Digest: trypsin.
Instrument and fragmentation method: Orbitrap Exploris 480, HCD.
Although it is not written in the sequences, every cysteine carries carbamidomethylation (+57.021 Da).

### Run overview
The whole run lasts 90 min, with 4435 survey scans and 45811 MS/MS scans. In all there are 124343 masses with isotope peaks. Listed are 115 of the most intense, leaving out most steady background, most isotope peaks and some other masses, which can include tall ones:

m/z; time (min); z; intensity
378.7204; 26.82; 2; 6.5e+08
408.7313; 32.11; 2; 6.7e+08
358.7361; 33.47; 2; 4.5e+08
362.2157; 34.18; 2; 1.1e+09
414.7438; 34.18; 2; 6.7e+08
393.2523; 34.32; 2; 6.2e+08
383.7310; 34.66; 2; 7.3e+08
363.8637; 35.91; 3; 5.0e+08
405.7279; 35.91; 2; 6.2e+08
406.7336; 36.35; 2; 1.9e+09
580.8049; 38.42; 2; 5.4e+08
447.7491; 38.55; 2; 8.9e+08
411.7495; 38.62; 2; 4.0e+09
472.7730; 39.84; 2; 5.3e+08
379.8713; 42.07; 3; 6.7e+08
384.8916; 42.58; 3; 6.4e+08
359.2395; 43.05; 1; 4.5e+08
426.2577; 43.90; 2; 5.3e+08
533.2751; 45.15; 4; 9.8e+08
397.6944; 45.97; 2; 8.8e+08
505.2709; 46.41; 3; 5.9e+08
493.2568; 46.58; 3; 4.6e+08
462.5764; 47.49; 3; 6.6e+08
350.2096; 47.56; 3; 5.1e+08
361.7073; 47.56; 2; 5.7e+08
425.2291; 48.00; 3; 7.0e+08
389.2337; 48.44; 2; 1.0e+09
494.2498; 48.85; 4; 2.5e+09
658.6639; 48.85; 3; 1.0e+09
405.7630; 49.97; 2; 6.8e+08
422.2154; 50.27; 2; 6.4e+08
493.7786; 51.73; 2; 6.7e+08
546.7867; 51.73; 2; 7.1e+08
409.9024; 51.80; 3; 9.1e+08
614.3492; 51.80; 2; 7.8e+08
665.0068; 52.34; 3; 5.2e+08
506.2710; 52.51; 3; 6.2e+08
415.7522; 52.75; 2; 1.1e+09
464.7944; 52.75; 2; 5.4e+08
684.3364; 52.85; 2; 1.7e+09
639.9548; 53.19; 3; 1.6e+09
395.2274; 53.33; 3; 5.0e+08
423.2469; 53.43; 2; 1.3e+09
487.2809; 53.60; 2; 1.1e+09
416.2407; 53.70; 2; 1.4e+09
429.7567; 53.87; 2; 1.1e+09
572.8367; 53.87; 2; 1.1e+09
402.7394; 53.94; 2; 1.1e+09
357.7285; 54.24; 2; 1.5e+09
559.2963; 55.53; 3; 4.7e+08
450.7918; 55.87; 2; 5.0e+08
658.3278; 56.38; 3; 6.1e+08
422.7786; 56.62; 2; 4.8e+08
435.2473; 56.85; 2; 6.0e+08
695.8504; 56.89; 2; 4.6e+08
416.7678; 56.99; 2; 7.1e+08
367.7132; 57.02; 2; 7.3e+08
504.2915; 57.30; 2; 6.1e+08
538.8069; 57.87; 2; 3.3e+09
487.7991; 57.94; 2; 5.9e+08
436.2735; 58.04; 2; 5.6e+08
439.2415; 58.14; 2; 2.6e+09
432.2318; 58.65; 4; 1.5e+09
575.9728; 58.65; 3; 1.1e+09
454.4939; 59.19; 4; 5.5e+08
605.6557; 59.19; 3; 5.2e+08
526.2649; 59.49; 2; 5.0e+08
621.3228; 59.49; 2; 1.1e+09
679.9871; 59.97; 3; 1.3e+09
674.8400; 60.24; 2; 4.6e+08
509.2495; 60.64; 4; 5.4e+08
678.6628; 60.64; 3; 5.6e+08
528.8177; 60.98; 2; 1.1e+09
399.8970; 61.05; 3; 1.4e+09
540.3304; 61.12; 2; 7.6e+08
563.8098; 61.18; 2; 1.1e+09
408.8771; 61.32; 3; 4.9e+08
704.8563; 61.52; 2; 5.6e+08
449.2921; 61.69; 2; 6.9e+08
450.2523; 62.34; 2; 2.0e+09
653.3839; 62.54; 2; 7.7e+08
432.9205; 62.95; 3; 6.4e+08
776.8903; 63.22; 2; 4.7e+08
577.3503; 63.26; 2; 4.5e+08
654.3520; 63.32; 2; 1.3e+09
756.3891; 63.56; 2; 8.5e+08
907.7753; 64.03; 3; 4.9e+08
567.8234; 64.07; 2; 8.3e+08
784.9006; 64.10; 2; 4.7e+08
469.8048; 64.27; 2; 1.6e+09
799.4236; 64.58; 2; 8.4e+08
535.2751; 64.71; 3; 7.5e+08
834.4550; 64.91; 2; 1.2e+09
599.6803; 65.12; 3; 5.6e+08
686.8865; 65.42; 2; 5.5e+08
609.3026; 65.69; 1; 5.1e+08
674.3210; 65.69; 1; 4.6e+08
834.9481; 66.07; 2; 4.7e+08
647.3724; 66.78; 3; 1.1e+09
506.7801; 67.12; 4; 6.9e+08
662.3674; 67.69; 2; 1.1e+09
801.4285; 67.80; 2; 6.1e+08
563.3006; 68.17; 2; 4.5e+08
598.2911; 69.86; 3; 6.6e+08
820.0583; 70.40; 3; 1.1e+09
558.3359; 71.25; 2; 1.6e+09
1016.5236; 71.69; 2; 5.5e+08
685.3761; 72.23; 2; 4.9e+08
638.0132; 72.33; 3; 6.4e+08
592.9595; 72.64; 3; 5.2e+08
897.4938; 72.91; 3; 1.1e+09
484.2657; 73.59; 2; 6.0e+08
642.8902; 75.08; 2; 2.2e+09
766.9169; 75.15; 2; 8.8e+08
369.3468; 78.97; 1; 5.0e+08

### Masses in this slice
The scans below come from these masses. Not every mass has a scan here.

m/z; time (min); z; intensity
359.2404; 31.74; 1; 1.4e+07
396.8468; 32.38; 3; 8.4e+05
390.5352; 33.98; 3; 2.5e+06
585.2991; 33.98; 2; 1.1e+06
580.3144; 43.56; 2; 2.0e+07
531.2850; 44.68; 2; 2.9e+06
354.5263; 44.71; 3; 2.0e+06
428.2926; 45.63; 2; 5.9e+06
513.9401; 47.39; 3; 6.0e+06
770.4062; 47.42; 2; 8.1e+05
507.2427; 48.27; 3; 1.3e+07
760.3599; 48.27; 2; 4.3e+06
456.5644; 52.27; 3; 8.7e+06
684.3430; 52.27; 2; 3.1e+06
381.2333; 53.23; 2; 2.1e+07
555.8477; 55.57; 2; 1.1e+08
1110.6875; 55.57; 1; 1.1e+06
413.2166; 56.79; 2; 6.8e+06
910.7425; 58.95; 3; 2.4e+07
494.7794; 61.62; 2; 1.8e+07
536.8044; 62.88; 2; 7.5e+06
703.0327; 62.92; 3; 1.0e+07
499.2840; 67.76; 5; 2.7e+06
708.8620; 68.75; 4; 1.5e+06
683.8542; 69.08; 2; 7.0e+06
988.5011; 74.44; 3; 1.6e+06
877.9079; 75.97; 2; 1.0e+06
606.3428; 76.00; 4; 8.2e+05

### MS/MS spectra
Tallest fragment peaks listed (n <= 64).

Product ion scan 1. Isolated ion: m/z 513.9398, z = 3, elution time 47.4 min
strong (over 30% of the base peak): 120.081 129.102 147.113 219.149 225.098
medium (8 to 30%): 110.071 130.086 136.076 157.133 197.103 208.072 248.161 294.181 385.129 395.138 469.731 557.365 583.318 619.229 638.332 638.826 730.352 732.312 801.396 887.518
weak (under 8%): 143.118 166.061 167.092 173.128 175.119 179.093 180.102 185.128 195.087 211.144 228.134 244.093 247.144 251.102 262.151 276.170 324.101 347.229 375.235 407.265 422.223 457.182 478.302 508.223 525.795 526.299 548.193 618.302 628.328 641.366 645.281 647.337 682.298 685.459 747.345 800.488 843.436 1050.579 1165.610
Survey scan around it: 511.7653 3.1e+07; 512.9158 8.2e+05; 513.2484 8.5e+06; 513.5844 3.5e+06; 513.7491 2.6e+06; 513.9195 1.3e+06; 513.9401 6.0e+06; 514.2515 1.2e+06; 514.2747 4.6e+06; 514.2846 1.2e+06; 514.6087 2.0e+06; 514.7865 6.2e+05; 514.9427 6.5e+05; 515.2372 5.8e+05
Interpreted peaks:
120.081: F immonium
129.102: y1-H2O
219.149: a2
147.113: y1
130.086: y1-NH3
638.826: y11-NH3++
136.076: Y immonium
248.161: y2
557.365: y5
638.332: y11-H2O++
887.518: y8
526.299: y9++ 13C
525.795: y9++
244.093: int. QD
247.144: b2
647.337: y11++
347.229: y3
685.459: y6
1165.610: y10
211.144: int. PI
251.102: int. YS
1050.579: y9
800.488: y7
228.134: int. VQ
Interpretation: FVQDYSDKPIVTK (confidence 0.99)

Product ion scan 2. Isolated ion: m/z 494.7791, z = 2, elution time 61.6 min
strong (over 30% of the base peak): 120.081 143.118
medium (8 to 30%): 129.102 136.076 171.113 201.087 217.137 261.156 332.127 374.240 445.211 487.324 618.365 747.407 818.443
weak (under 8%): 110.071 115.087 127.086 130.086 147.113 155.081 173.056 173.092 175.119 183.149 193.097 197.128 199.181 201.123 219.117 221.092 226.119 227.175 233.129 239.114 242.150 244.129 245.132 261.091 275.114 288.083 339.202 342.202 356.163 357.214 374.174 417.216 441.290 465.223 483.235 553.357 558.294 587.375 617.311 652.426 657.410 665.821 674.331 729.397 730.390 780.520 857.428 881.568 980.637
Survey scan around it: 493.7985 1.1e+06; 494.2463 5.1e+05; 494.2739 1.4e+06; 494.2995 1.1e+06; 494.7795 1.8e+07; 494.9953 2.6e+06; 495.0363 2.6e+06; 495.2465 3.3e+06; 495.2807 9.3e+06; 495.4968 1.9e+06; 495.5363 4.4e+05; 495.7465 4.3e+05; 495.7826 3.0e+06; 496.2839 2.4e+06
Interpreted peaks:
143.118: a2
171.113: b2
818.443: y7
261.156: y2
332.127: int. AEM
618.365: y5
129.102: y1-H2O
374.240: y3
201.087: int. AE
445.211: int. IAEM
747.407: y6
487.324: y4
147.113: y1
173.092: int. AE-CO
242.150: b3
374.174: int. EML
130.086: y1-NH3
244.129: y2-NH3
261.091: int. EM
357.214: y3-NH3
729.397: y6-H2O
227.175: int. LL
356.163: int. EML-H2O
199.181: int. LL-CO
Interpretation: GIAEMLLNK (confidence 0.99)
Apparently also in the isolation window: MITGPYGYLVTKVLHRK (4+), giving b2 245.132, y4 553.357, y5 652.426, y6 780.520, y7 881.568, y8 980.637

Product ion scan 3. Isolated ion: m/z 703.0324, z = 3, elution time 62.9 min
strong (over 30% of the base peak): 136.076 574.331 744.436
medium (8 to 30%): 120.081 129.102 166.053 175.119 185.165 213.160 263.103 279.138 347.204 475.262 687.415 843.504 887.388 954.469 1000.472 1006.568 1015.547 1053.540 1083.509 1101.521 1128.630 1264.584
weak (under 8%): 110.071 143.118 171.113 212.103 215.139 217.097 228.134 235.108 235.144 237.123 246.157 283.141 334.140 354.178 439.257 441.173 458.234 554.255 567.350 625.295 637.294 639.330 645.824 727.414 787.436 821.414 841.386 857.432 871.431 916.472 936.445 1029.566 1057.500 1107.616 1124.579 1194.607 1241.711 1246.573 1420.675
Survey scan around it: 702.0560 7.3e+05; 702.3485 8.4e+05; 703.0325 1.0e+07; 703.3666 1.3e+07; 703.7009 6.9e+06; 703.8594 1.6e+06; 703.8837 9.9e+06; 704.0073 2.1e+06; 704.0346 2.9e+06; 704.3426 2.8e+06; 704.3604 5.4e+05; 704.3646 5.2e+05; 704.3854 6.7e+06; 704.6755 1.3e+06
Interpreted peaks:
744.436: y7
136.076: Y immonium
574.331: y5
120.081: F immonium
475.262: y4
1083.509: b10-H2O
843.504: y8
1101.521: b10
687.415: y6
263.103: b2
887.388: b8
185.165: int. IV-CO
175.119: y1
1000.472: b9
1006.568: y9
1264.584: b11
347.204: y3
213.160: int. IV
334.140: b3
1246.573: b11-H2O
1107.616: y10
1420.675: b13
235.108: a2
110.071: H immonium
143.118: int. GI-CO
215.139: int. LT
228.134: int. VQ
441.173: int. TSHD
246.157: y2
458.234: y4-NH3
727.414: y7-NH3
171.113: int. GI
Interpretation: FDALTSHDITYVGIVQTAR (confidence 0.99)

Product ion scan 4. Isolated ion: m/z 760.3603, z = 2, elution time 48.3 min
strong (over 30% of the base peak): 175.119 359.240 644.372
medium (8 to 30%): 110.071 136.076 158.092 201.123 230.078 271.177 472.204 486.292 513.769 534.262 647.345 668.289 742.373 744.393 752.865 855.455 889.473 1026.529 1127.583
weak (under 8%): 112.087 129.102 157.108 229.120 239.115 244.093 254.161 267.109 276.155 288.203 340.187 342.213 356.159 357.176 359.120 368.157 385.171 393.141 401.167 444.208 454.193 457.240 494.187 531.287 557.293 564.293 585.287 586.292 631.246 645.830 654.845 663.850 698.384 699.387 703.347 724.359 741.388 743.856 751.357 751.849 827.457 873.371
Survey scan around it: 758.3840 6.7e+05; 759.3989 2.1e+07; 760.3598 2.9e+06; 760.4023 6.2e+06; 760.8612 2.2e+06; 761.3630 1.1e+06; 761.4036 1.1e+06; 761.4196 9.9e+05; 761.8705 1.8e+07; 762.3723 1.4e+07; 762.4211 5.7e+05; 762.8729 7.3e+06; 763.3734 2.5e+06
Interpreted peaks:
175.119: y1
889.473: y8
1026.529: y9
534.262: y5
230.078: b2
513.769: y9++
647.345: y6
1127.583: y10
158.092: y1-NH3
110.071: H immonium
136.076: Y immonium
751.849: precursor-NH3++
393.141: b3
873.371: b7
631.246: b5
112.087: R-NH3 immonium
157.108: y1-H2O
645.830: y11++
368.157: int. THE
564.293: y10++
751.357: precursor-H2O++
494.187: b4
Interpretation: DNYTHELISQSGR (confidence 0.99)

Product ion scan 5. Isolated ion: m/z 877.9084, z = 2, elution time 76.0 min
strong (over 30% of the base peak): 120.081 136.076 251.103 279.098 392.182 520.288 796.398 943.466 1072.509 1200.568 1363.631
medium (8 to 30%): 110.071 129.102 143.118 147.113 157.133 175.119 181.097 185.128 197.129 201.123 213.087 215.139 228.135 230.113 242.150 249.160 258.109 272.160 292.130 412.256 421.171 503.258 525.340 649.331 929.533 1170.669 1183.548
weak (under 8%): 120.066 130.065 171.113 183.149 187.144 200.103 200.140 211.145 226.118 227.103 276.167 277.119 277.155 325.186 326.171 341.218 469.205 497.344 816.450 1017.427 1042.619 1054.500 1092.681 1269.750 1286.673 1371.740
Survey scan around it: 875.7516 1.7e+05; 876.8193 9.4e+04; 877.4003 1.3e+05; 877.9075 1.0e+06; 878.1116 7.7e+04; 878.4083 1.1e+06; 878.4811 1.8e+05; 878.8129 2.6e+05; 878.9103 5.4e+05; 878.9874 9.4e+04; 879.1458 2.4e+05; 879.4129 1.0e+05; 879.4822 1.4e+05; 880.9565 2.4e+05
Interpreted peaks:
279.098: b2
520.288: y4
251.103: a2
1072.509: y8
943.466: y7
136.076: Y immonium
120.081: F immonium
1200.568: y9
392.182: b3
1363.631: y10
796.398: y6
649.331: y5
175.119: y1
292.130: int. YQ
1183.548: y9-NH3
249.160: int. YL-CO
503.258: y4-NH3
258.109: int. QE
230.113: int. QE-CO
421.171: int. YQE
1054.500: y8-H2O
277.119: int. EF
227.103: int. EP
277.155: int. YL
276.167: y2
Interpretation: DYLYQEFFEPFTR (confidence 0.99)

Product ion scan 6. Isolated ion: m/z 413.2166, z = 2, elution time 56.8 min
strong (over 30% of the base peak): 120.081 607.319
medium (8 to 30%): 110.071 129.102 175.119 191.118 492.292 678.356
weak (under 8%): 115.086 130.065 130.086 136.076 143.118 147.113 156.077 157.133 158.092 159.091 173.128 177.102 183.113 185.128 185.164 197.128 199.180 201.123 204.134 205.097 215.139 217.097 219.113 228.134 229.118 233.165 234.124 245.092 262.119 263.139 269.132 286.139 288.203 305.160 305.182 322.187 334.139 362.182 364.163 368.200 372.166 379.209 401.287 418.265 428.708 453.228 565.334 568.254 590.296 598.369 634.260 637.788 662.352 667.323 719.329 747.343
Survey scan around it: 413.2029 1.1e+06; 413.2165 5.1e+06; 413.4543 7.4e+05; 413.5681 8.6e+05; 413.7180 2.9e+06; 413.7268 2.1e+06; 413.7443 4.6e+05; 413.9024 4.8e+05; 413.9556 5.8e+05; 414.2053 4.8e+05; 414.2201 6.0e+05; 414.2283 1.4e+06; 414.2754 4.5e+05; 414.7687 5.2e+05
Interpreted peaks:
120.081: F immonium
607.319: y5
492.292: y4
678.356: y6
191.118: a2
175.119: y1
379.209: y3
219.113: b2
334.139: b3
158.092: y1-NH3
362.182: y3-NH3
305.160: y2-NH3
201.123: int. DL-CO
177.102: int. GF-CO
322.187: y2
590.296: y5-NH3
286.139: int. DLG
229.118: int. DL
205.097: int. GF
Interpretation: FADLGFR (confidence 0.99)

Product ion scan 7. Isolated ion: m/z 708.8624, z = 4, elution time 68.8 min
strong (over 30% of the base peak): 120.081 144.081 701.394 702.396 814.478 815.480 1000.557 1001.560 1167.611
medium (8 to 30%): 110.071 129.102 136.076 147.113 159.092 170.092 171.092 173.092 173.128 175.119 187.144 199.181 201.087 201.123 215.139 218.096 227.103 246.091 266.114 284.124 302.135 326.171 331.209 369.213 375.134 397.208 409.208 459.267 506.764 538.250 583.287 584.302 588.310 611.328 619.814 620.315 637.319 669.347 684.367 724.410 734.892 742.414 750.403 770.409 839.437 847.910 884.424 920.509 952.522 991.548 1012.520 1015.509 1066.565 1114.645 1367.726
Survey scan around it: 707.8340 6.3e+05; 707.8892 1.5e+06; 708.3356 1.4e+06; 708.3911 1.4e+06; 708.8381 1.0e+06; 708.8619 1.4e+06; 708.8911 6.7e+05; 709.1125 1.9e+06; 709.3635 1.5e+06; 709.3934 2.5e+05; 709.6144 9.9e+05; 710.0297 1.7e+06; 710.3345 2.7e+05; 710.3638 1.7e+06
Interpreted peaks:
120.081: F immonium
920.509: y8
136.076: Y immonium
637.319: y5
129.102: y1-H2O
147.113: y1
750.403: y6
1012.520: b9
620.315: b11++ 13C
847.910: b16++
619.814: b11++
538.250: y4
409.208: y3
669.347: b12++
991.548: y9
326.171: int. PEV
506.764: b9++
110.071: H immonium
Interpretation: KAIDHGIYNPEVGN(deam)GQFAGLIVEFDK (confidence 0.85) / KAIDHGIYNPEVGNGQ(deam)FAGLIVEFDK (confidence 0.05)

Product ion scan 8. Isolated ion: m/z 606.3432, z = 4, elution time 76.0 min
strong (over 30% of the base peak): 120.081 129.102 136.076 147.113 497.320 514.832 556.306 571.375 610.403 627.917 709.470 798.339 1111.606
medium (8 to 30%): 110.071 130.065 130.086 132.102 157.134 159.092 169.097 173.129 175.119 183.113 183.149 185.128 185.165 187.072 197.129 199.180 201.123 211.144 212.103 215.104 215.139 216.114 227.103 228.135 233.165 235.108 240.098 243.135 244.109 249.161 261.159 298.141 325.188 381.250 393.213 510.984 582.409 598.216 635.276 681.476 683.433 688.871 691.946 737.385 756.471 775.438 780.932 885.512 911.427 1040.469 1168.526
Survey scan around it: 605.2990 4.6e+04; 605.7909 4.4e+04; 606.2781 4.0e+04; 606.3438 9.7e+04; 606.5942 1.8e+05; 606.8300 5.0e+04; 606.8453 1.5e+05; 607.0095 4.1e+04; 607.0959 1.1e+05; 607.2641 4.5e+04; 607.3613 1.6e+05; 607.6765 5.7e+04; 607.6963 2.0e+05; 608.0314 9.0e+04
Interpreted peaks:
571.375: y11++
129.102: y1-H2O
136.076: Y immonium
147.113: y1
798.339: b7
514.832: y10++
627.917: y12++
130.086: y1-NH3
110.071: H immonium
1040.469: b9
683.433: y13-NH3++
691.946: y13++
911.427: b8
635.276: b6
756.471: y14++
1168.526: b10
381.250: y11+++
Interpretation: (pyro)-QGLSEHYLEQLISGLRKAGLVK (confidence 0.90)

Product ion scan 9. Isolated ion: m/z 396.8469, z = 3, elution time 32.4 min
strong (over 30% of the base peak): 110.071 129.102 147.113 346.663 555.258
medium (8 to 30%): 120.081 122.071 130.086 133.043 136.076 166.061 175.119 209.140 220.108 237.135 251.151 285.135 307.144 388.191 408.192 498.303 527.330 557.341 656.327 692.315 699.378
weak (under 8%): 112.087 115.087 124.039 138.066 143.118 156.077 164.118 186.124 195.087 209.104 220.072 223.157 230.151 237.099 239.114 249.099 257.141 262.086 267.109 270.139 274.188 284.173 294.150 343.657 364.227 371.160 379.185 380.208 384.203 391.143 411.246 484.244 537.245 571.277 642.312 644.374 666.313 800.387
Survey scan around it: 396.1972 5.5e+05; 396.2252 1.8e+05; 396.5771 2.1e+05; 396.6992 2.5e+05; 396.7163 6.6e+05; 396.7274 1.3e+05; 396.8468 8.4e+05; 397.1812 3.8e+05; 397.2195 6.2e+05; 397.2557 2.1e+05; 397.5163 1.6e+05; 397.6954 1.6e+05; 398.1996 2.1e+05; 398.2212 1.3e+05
Interpreted peaks:
110.071: H immonium
175.119: y1
133.043: C(cam) immonium
642.312: y5
800.387: y7
571.277: y4
411.246: y3
112.087: R-NH3 immonium
274.188: y2
Interpretation: ICDGTACHVR (confidence 0.99)

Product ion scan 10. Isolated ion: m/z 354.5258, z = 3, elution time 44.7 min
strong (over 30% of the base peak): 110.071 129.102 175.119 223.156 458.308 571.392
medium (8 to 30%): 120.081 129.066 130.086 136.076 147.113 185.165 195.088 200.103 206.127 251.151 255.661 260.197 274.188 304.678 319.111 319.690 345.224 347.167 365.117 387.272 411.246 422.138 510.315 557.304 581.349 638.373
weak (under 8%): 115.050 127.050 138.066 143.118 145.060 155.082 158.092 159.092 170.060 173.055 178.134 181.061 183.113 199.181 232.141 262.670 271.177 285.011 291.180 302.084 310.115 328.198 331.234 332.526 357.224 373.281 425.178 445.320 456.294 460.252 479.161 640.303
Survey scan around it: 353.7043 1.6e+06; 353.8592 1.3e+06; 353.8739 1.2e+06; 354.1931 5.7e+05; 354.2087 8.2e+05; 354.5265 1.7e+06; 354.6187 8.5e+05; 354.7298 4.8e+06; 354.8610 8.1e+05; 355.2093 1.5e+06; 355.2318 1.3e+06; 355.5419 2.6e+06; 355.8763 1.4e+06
Interpreted peaks:
110.071: H immonium
129.102: y1-H2O
136.076: Y immonium
147.113: y1
130.086: y1-NH3
260.197: y2
195.088: b2
425.178: b4
373.281: y3
Interpretation: GHETYTLIK (confidence 0.95)

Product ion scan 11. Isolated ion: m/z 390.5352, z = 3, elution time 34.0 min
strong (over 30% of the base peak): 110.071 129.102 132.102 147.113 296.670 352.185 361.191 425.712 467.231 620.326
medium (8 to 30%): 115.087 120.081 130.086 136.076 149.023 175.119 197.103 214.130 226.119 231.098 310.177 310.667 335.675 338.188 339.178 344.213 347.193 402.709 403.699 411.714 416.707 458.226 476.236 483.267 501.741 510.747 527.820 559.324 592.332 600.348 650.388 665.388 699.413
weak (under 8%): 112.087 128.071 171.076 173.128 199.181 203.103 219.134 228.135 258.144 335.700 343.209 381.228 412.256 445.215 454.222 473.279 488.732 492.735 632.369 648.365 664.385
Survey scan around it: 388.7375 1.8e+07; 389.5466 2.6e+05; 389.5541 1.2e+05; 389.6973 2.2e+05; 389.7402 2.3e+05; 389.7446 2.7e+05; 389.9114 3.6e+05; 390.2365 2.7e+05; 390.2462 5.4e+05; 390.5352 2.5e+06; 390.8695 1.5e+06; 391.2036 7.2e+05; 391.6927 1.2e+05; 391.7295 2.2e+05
Interpreted peaks:
110.071: H immonium
132.102: y1
361.191: b7++
467.231: b9-H2O++
620.326: b6
425.712: b8++
352.185: b7-H2O++
310.667: b6++
416.707: b8-H2O++
483.267: b5
197.103: b2-NH3
476.236: b9++
510.747: b10-H2O++
214.130: b2
231.098: int. TE
592.332: a6
203.103: int. TE-CO
219.134: y2
112.087: R-NH3 immonium
Interpretation: GRPATHTETSI (confidence 0.99)

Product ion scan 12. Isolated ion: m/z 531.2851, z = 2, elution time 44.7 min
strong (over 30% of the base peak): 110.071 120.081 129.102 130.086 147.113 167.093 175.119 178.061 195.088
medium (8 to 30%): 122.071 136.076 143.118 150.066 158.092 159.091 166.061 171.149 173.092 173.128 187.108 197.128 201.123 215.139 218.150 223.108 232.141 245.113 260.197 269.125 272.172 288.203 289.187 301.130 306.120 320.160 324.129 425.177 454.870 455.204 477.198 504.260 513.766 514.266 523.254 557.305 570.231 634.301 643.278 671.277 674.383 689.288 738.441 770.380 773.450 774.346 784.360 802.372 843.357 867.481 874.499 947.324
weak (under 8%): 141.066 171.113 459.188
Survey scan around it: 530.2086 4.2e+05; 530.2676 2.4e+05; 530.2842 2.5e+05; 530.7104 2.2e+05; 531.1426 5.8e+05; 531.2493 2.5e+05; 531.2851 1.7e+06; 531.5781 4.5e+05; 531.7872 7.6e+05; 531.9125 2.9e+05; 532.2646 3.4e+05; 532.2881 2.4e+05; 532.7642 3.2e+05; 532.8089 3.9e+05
Same neutral mass as scan 10, in a different charge state and at about the same time. Recurring here: that scan's b2, b4, y1 and y2.
Interpreted peaks:
129.102: y1-H2O
110.071: H immonium
195.088: b2
147.113: y1
130.086: y1-NH3
167.093: a2
867.481: y7
136.076: Y immonium
260.197: y2
671.277: b6-H2O
324.129: b3
784.360: b7-H2O
689.288: b6
802.372: b7
738.441: y6
215.139: int. TL
306.120: b3-H2O
425.177: b4
197.128: int. TL-H2O
570.231: b5-H2O
Interpretation: GHETYTLIK (confidence 0.99)

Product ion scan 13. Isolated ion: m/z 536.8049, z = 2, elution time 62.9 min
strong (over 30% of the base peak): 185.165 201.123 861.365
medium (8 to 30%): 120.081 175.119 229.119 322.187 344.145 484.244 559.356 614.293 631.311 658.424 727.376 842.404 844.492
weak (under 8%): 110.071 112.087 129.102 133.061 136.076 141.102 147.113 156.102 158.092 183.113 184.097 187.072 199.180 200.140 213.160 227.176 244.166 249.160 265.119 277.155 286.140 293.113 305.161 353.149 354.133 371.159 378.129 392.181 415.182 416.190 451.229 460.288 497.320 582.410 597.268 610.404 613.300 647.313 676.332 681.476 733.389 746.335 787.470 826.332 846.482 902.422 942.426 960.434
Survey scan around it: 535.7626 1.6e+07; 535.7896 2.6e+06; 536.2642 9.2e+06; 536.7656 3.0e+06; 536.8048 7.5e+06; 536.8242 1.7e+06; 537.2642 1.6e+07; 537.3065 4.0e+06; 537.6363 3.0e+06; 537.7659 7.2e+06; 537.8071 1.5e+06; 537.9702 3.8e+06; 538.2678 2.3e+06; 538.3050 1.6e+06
Interpreted peaks:
201.123: a2
844.492: y8
229.119: b2
559.356: y5
658.424: y6
175.119: y1
460.288: y4
286.140: b3
158.092: y1-NH3
787.470: y7
112.087: R-NH3 immonium
415.182: b4
Interpretation: DIGEVVATLR (confidence 0.99)

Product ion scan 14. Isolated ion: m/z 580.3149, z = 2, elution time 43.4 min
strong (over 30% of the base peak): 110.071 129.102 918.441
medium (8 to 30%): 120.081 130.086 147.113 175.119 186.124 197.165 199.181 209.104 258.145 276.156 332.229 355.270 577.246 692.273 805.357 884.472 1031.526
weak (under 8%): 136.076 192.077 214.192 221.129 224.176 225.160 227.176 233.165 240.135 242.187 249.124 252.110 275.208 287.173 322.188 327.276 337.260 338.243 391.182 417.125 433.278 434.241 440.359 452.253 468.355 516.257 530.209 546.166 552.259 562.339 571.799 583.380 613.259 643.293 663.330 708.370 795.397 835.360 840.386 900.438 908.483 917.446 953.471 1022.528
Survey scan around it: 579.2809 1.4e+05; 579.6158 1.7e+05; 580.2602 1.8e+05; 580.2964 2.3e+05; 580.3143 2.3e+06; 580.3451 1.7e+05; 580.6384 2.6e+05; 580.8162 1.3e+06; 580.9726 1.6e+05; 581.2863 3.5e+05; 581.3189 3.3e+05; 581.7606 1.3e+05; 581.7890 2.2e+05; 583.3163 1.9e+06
Interpreted peaks:
129.102: y1-H2O
918.441: y8
805.357: y7
692.273: y6
1031.526: y9
577.246: y5
147.113: y1
276.156: y2
258.145: y2-H2O
199.181: int. LI-CO
130.086: y1-NH3
884.472: b8
355.270: b3
242.187: b2
391.182: y3
337.260: b3-H2O
227.176: int. LI
417.125: int. DGED
225.160: b2-NH3
224.176: b2-H2O
327.276: a3
468.355: b4
583.380: b5
440.359: a4
571.799: precursor-NH3++
338.243: b3-NH3
214.192: a2
900.438: y8-H2O
Interpretation: KLIIDGEDEK (confidence 0.99)

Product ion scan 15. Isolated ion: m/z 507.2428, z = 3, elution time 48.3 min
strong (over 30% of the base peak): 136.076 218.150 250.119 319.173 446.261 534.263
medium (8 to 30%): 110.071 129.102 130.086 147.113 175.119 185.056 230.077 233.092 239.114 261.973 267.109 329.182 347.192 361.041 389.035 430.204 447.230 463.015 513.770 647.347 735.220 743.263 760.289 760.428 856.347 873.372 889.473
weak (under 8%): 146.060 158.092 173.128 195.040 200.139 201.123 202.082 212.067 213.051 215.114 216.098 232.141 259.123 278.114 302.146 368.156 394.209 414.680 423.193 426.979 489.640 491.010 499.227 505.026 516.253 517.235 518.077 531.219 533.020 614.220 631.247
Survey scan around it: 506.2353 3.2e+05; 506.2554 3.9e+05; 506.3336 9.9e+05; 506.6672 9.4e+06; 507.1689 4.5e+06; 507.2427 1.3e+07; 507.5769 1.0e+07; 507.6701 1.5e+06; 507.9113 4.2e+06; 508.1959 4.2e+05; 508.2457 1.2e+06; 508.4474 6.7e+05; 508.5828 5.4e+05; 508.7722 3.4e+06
Same neutral mass as scan 4, in a different charge state and at about the same time. Shared peaks include that scan's b2, b5, b7, y1, y5, y6, y8 and y9++.
Interpreted peaks:
534.263: y5
250.119: int. NY-CO
136.076: Y immonium
319.173: y3
760.289: b6
647.347: y6
447.230: y4
873.372: b7
889.473: y8
743.263: b6-NH3
329.182: int. ISQ
110.071: H immonium
230.077: b2
856.347: b7-NH3
760.428: y7
513.770: y9++
175.119: y1
430.204: y4-NH3
239.114: int. TH
267.109: int. HE
216.098: int. SQ
516.253: y5-H2O
158.092: y1-NH3
517.235: y5-NH3
232.141: y2
302.146: y3-NH3
368.156: int. THE
531.219: int. YTHE
202.082: a2
213.051: b2-NH3
259.123: y5-NH3++
631.247: b5
215.114: y2-NH3
614.220: b5-NH3
201.123: int. IS
212.067: b2-H2O
278.114: int. NY
173.128: int. IS-CO
Interpretation: DNYTHELISQSGR (confidence 0.99)

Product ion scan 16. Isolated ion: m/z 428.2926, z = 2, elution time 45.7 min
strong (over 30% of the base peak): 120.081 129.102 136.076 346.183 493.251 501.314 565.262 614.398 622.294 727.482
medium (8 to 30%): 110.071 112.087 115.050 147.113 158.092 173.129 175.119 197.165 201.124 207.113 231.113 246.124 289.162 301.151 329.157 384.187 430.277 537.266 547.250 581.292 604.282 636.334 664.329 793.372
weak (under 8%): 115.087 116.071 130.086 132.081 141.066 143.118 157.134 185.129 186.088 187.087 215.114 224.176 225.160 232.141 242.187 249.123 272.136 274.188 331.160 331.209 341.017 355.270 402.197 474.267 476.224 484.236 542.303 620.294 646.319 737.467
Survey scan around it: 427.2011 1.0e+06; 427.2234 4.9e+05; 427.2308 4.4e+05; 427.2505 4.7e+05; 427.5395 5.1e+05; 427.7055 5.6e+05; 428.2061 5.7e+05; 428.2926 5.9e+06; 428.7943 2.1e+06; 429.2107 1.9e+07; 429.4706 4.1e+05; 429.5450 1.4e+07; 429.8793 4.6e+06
Interpreted peaks:
614.398: y6
727.482: y7
501.314: y5
175.119: y1
158.092: y1-NH3
430.277: y4
112.087: R-NH3 immonium
215.114: y2-NH3
242.187: b2
225.160: b2-NH3
232.141: y2
331.209: y3
355.270: b3
224.176: b2-H2O
Interpretation: KLIAVVGR (confidence 0.99)
Apparently also in the isolation window: KGDTYVEFGGGR (3+), giving y3 289.162, b3 301.151, y4 346.183, b4 402.197, y5 493.251, b5 565.262, y6 622.294, b6 664.329, b7 793.372

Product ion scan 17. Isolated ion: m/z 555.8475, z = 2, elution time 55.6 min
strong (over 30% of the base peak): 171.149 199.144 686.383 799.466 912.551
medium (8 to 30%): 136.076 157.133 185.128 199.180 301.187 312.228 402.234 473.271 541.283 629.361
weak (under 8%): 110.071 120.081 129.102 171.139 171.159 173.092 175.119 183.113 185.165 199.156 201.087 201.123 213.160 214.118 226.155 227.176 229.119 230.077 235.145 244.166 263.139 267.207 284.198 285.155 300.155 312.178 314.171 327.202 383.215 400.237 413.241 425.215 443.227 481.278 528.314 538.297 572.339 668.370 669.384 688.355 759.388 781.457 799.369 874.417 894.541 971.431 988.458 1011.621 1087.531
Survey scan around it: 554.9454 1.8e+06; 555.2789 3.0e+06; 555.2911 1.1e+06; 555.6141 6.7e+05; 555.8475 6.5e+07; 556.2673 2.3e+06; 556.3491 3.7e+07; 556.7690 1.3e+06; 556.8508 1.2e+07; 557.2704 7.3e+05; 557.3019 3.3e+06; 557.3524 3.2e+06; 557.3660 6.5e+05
Interpreted peaks:
686.383: y8
199.144: b2
799.466: y9
171.149: a2
912.551: y10
199.180: int. II-CO
312.228: b3
301.187: y3
402.234: y4
629.361: y7
473.271: y5
227.176: int. II
244.166: y2
213.160: int. VI
668.370: y8-H2O
185.165: int. VI-CO
781.457: y9-H2O
572.339: y6
1011.621: y11
129.102: y1-H2O
327.202: int. IGGV
226.155: y2-H2O
400.237: y9++
214.118: int. GGV
894.541: y10-H2O
173.092: int. AT
285.155: int. GGVA
284.198: int. IIG
Interpretation: VVIIGGVATGPK (confidence 0.99)
Apparently also in the isolation window: LAEVYVNDAFGTAHR (3+), giving y1 175.119, b2 185.128, y2 312.178, b3 314.171, y3 383.215, b4 413.241, y5 541.283, y6 688.355, y7 759.388, y8 874.417, y9 988.458, y10 1087.531

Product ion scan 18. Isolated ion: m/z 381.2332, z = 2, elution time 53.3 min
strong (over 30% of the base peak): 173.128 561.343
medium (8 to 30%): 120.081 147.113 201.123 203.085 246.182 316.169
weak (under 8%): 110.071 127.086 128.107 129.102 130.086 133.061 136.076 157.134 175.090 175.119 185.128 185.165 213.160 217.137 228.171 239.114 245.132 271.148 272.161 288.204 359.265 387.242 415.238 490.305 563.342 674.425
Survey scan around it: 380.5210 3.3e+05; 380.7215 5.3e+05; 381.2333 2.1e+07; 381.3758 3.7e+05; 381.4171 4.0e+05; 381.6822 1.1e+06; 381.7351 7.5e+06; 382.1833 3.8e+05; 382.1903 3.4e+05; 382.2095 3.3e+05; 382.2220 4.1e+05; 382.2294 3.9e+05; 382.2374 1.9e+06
Interpreted peaks:
173.128: a2
561.343: y5
316.169: int. LAM
246.182: y2
203.085: int. AM
201.123: b2
147.113: y1
129.102: y1-H2O
359.265: y3
490.305: y4
130.086: y1-NH3
175.090: int. AM-CO
245.132: int. MI
272.161: b3
228.171: y2-H2O
415.238: int. AMIV
674.425: y6
185.165: int. IV-CO
217.137: int. MI-CO
185.128: int. LA
213.160: int. IV
157.134: int. LA-CO
Interpretation: SLAMIVK (confidence 0.99)

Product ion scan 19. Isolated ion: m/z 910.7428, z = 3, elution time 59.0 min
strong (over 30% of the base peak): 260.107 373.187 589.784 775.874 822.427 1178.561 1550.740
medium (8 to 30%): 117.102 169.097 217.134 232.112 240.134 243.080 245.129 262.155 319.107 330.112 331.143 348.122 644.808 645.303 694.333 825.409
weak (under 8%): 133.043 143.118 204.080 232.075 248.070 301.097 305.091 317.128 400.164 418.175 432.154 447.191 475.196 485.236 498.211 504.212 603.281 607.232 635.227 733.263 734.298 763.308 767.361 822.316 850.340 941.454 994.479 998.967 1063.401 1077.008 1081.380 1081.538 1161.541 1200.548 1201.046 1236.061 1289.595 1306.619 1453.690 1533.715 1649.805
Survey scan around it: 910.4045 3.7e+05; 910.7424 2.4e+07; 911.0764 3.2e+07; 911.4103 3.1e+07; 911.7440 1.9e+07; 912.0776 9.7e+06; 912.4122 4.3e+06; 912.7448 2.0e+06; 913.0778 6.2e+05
Interpreted peaks:
1178.561: y10
1550.740: y13
775.874: y13++
260.107: b2
373.187: int. PFQ
822.427: y6
589.784: y10++
694.333: y5
645.303: y11-NH3++
331.143: b3
245.129: int. PF
825.409: y14++
232.112: a2
217.134: int. PF-CO
330.112: int. DTM-H2O
348.122: int. DTM
319.107: int. CAS
644.808: y11-H2O++
1077.008: y19++
998.967: y17++
1306.619: y11
447.191: int. VDTM
432.154: int. CGVD
133.043: C(cam) immonium
232.075: int. CA
301.097: int. CAS-H2O
418.175: b4
635.227: b6
767.361: y13-NH3++
1201.046: y21++ 13C
941.454: y16++
1453.690: y12
994.479: y8
317.128: int. CGV
485.236: int. PSGDK
1236.061: y22++
1649.805: y14
400.164: b4-H2O
498.211: y3
1533.715: y13-NH3
734.298: b7
1289.595: y11-NH3
1161.541: y10-NH3
248.070: int. SC
1063.401: b10-H2O
204.080: int. CA-CO
607.232: a6
1200.548: y21++
305.091: int. SCG
Interpretation: VCASCGVDTMVPFQPSGDKPVYCR (confidence 0.99)

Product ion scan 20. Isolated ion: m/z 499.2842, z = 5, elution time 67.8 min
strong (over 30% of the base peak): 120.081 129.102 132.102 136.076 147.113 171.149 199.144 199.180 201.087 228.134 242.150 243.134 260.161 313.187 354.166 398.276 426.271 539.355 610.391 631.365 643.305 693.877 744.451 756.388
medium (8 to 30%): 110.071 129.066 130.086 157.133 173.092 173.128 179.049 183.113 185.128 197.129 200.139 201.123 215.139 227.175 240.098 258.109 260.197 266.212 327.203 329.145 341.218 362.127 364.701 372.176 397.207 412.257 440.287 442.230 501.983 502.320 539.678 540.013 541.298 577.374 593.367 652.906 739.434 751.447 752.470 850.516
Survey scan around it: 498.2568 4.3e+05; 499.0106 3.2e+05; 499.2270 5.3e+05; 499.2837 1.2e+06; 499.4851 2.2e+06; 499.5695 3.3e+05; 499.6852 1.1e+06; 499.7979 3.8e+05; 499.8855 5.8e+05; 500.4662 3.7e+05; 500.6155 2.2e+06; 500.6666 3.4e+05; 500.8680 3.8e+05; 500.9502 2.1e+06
Interpreted peaks: no ion series assigned
Interpretation: no confident match

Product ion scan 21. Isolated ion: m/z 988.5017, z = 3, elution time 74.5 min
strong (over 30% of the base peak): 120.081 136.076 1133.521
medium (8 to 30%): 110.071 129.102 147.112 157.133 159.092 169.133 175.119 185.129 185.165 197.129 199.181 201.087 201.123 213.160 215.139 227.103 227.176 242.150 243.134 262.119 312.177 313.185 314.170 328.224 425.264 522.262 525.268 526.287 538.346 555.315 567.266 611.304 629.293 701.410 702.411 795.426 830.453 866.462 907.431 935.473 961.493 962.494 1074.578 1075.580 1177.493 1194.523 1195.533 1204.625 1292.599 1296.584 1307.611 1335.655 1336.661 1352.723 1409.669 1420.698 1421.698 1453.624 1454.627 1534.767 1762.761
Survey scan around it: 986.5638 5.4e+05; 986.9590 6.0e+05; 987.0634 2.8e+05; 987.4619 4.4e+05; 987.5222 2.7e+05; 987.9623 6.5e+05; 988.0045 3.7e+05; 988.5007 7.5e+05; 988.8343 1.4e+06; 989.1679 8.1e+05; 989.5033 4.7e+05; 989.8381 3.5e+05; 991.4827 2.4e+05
Interpreted peaks:
136.076: Y immonium
129.102: y1-H2O
866.462: y7
907.431: y15++
935.473: b9
110.071: H immonium
525.268: y4
147.112: y1
Interpretation: SVDPHTGQIITELLEQDGYEVIYNTK via the M+1 peak (confidence 0.50) / LEWVASISSGGSTYYPDSVKGRFTISR (confidence 0.15)

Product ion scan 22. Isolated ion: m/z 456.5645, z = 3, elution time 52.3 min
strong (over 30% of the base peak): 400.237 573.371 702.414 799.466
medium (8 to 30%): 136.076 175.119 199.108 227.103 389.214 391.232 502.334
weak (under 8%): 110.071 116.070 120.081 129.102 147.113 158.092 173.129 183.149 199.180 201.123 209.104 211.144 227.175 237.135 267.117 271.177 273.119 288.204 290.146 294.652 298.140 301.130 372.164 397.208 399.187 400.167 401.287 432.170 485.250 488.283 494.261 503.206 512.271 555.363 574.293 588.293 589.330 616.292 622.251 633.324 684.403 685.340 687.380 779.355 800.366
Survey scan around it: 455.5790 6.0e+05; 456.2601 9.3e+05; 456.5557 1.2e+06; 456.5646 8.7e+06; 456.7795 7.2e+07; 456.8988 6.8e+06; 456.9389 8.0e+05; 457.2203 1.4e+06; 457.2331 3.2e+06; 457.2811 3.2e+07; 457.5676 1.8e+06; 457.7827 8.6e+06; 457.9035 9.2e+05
Interpreted peaks:
175.119: y1
389.214: y3
136.076: Y immonium
488.283: y4
503.206: b4
110.071: H immonium
589.330: y5
432.170: b3
616.292: b5
290.146: y2
273.119: y2-NH3
779.355: b6
267.117: a2
158.092: y1-NH3
588.293: a5
Interpretation: MYHAIYTVVDR (confidence 0.99)

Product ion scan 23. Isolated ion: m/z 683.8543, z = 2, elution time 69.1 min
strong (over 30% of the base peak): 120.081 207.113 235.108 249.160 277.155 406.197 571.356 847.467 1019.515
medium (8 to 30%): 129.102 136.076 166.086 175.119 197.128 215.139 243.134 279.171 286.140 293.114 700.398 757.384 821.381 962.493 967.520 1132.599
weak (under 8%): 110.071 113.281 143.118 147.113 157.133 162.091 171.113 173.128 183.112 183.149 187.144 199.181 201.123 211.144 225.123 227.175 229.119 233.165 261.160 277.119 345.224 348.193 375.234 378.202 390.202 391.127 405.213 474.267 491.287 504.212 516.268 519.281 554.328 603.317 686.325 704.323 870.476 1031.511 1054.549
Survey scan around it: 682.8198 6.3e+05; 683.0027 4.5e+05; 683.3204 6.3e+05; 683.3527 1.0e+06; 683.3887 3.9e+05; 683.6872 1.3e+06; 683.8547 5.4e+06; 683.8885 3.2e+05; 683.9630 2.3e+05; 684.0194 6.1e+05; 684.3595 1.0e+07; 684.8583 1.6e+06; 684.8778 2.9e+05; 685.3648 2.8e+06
Interpreted peaks:
207.113: a2
1019.515: y9
571.356: y5
235.108: b2
847.467: y7
120.081: F immonium
1132.599: y10
962.493: y8
700.398: y6
175.119: y1
197.128: int. PV
286.140: int. LGD
233.165: int. FL-CO
375.234: y3
201.123: int. SI
173.128: int. SI-CO
143.118: int. LG-CO
171.113: int. LG
277.119: int. FE
348.193: b3
261.160: int. FL
554.328: y5-NH3
405.213: b4
183.112: int. SI-H2O
Interpretation: SFLGDFEPVSIR (confidence 0.99)

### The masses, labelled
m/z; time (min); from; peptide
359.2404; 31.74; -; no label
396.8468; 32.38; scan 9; ICDGTACHVR
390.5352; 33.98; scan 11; GRPATHTETSI
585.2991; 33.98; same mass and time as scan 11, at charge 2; GRPATHTETSI
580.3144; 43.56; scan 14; KLIIDGEDEK
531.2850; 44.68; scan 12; GHETYTLIK
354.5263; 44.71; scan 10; GHETYTLIK
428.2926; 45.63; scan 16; KLIAVVGR
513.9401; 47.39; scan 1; FVQDYSDKPIVTK
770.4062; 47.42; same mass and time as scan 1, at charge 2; FVQDYSDKPIVTK
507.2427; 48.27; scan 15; DNYTHELISQSGR
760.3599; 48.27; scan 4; DNYTHELISQSGR
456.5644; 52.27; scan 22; MYHAIYTVVDR
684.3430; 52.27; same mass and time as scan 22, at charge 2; MYHAIYTVVDR
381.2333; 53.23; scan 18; SLAMIVK
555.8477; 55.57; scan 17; VVIIGGVATGPK
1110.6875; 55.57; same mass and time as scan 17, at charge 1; VVIIGGVATGPK
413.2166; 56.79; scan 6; FADLGFR
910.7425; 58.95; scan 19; VCASCGVDTMVPFQPSGDKPVYCR
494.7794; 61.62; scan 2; GIAEMLLNK
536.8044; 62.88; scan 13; DIGEVVATLR
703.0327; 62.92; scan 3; FDALTSHDITYVGIVQTAR
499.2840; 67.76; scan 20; no label
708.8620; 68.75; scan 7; KAIDHGIYNPEVGN(deam)GQFAGLIVEFDK
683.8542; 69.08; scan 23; SFLGDFEPVSIR
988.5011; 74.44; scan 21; SVDPHTGQIITELLEQDGYEVIYNTK via the M+1 peak (uncertain)
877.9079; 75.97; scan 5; DYLYQEFFEPFTR
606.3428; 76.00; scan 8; (pyro)-QGLSEHYLEQLISGLRKAGLVK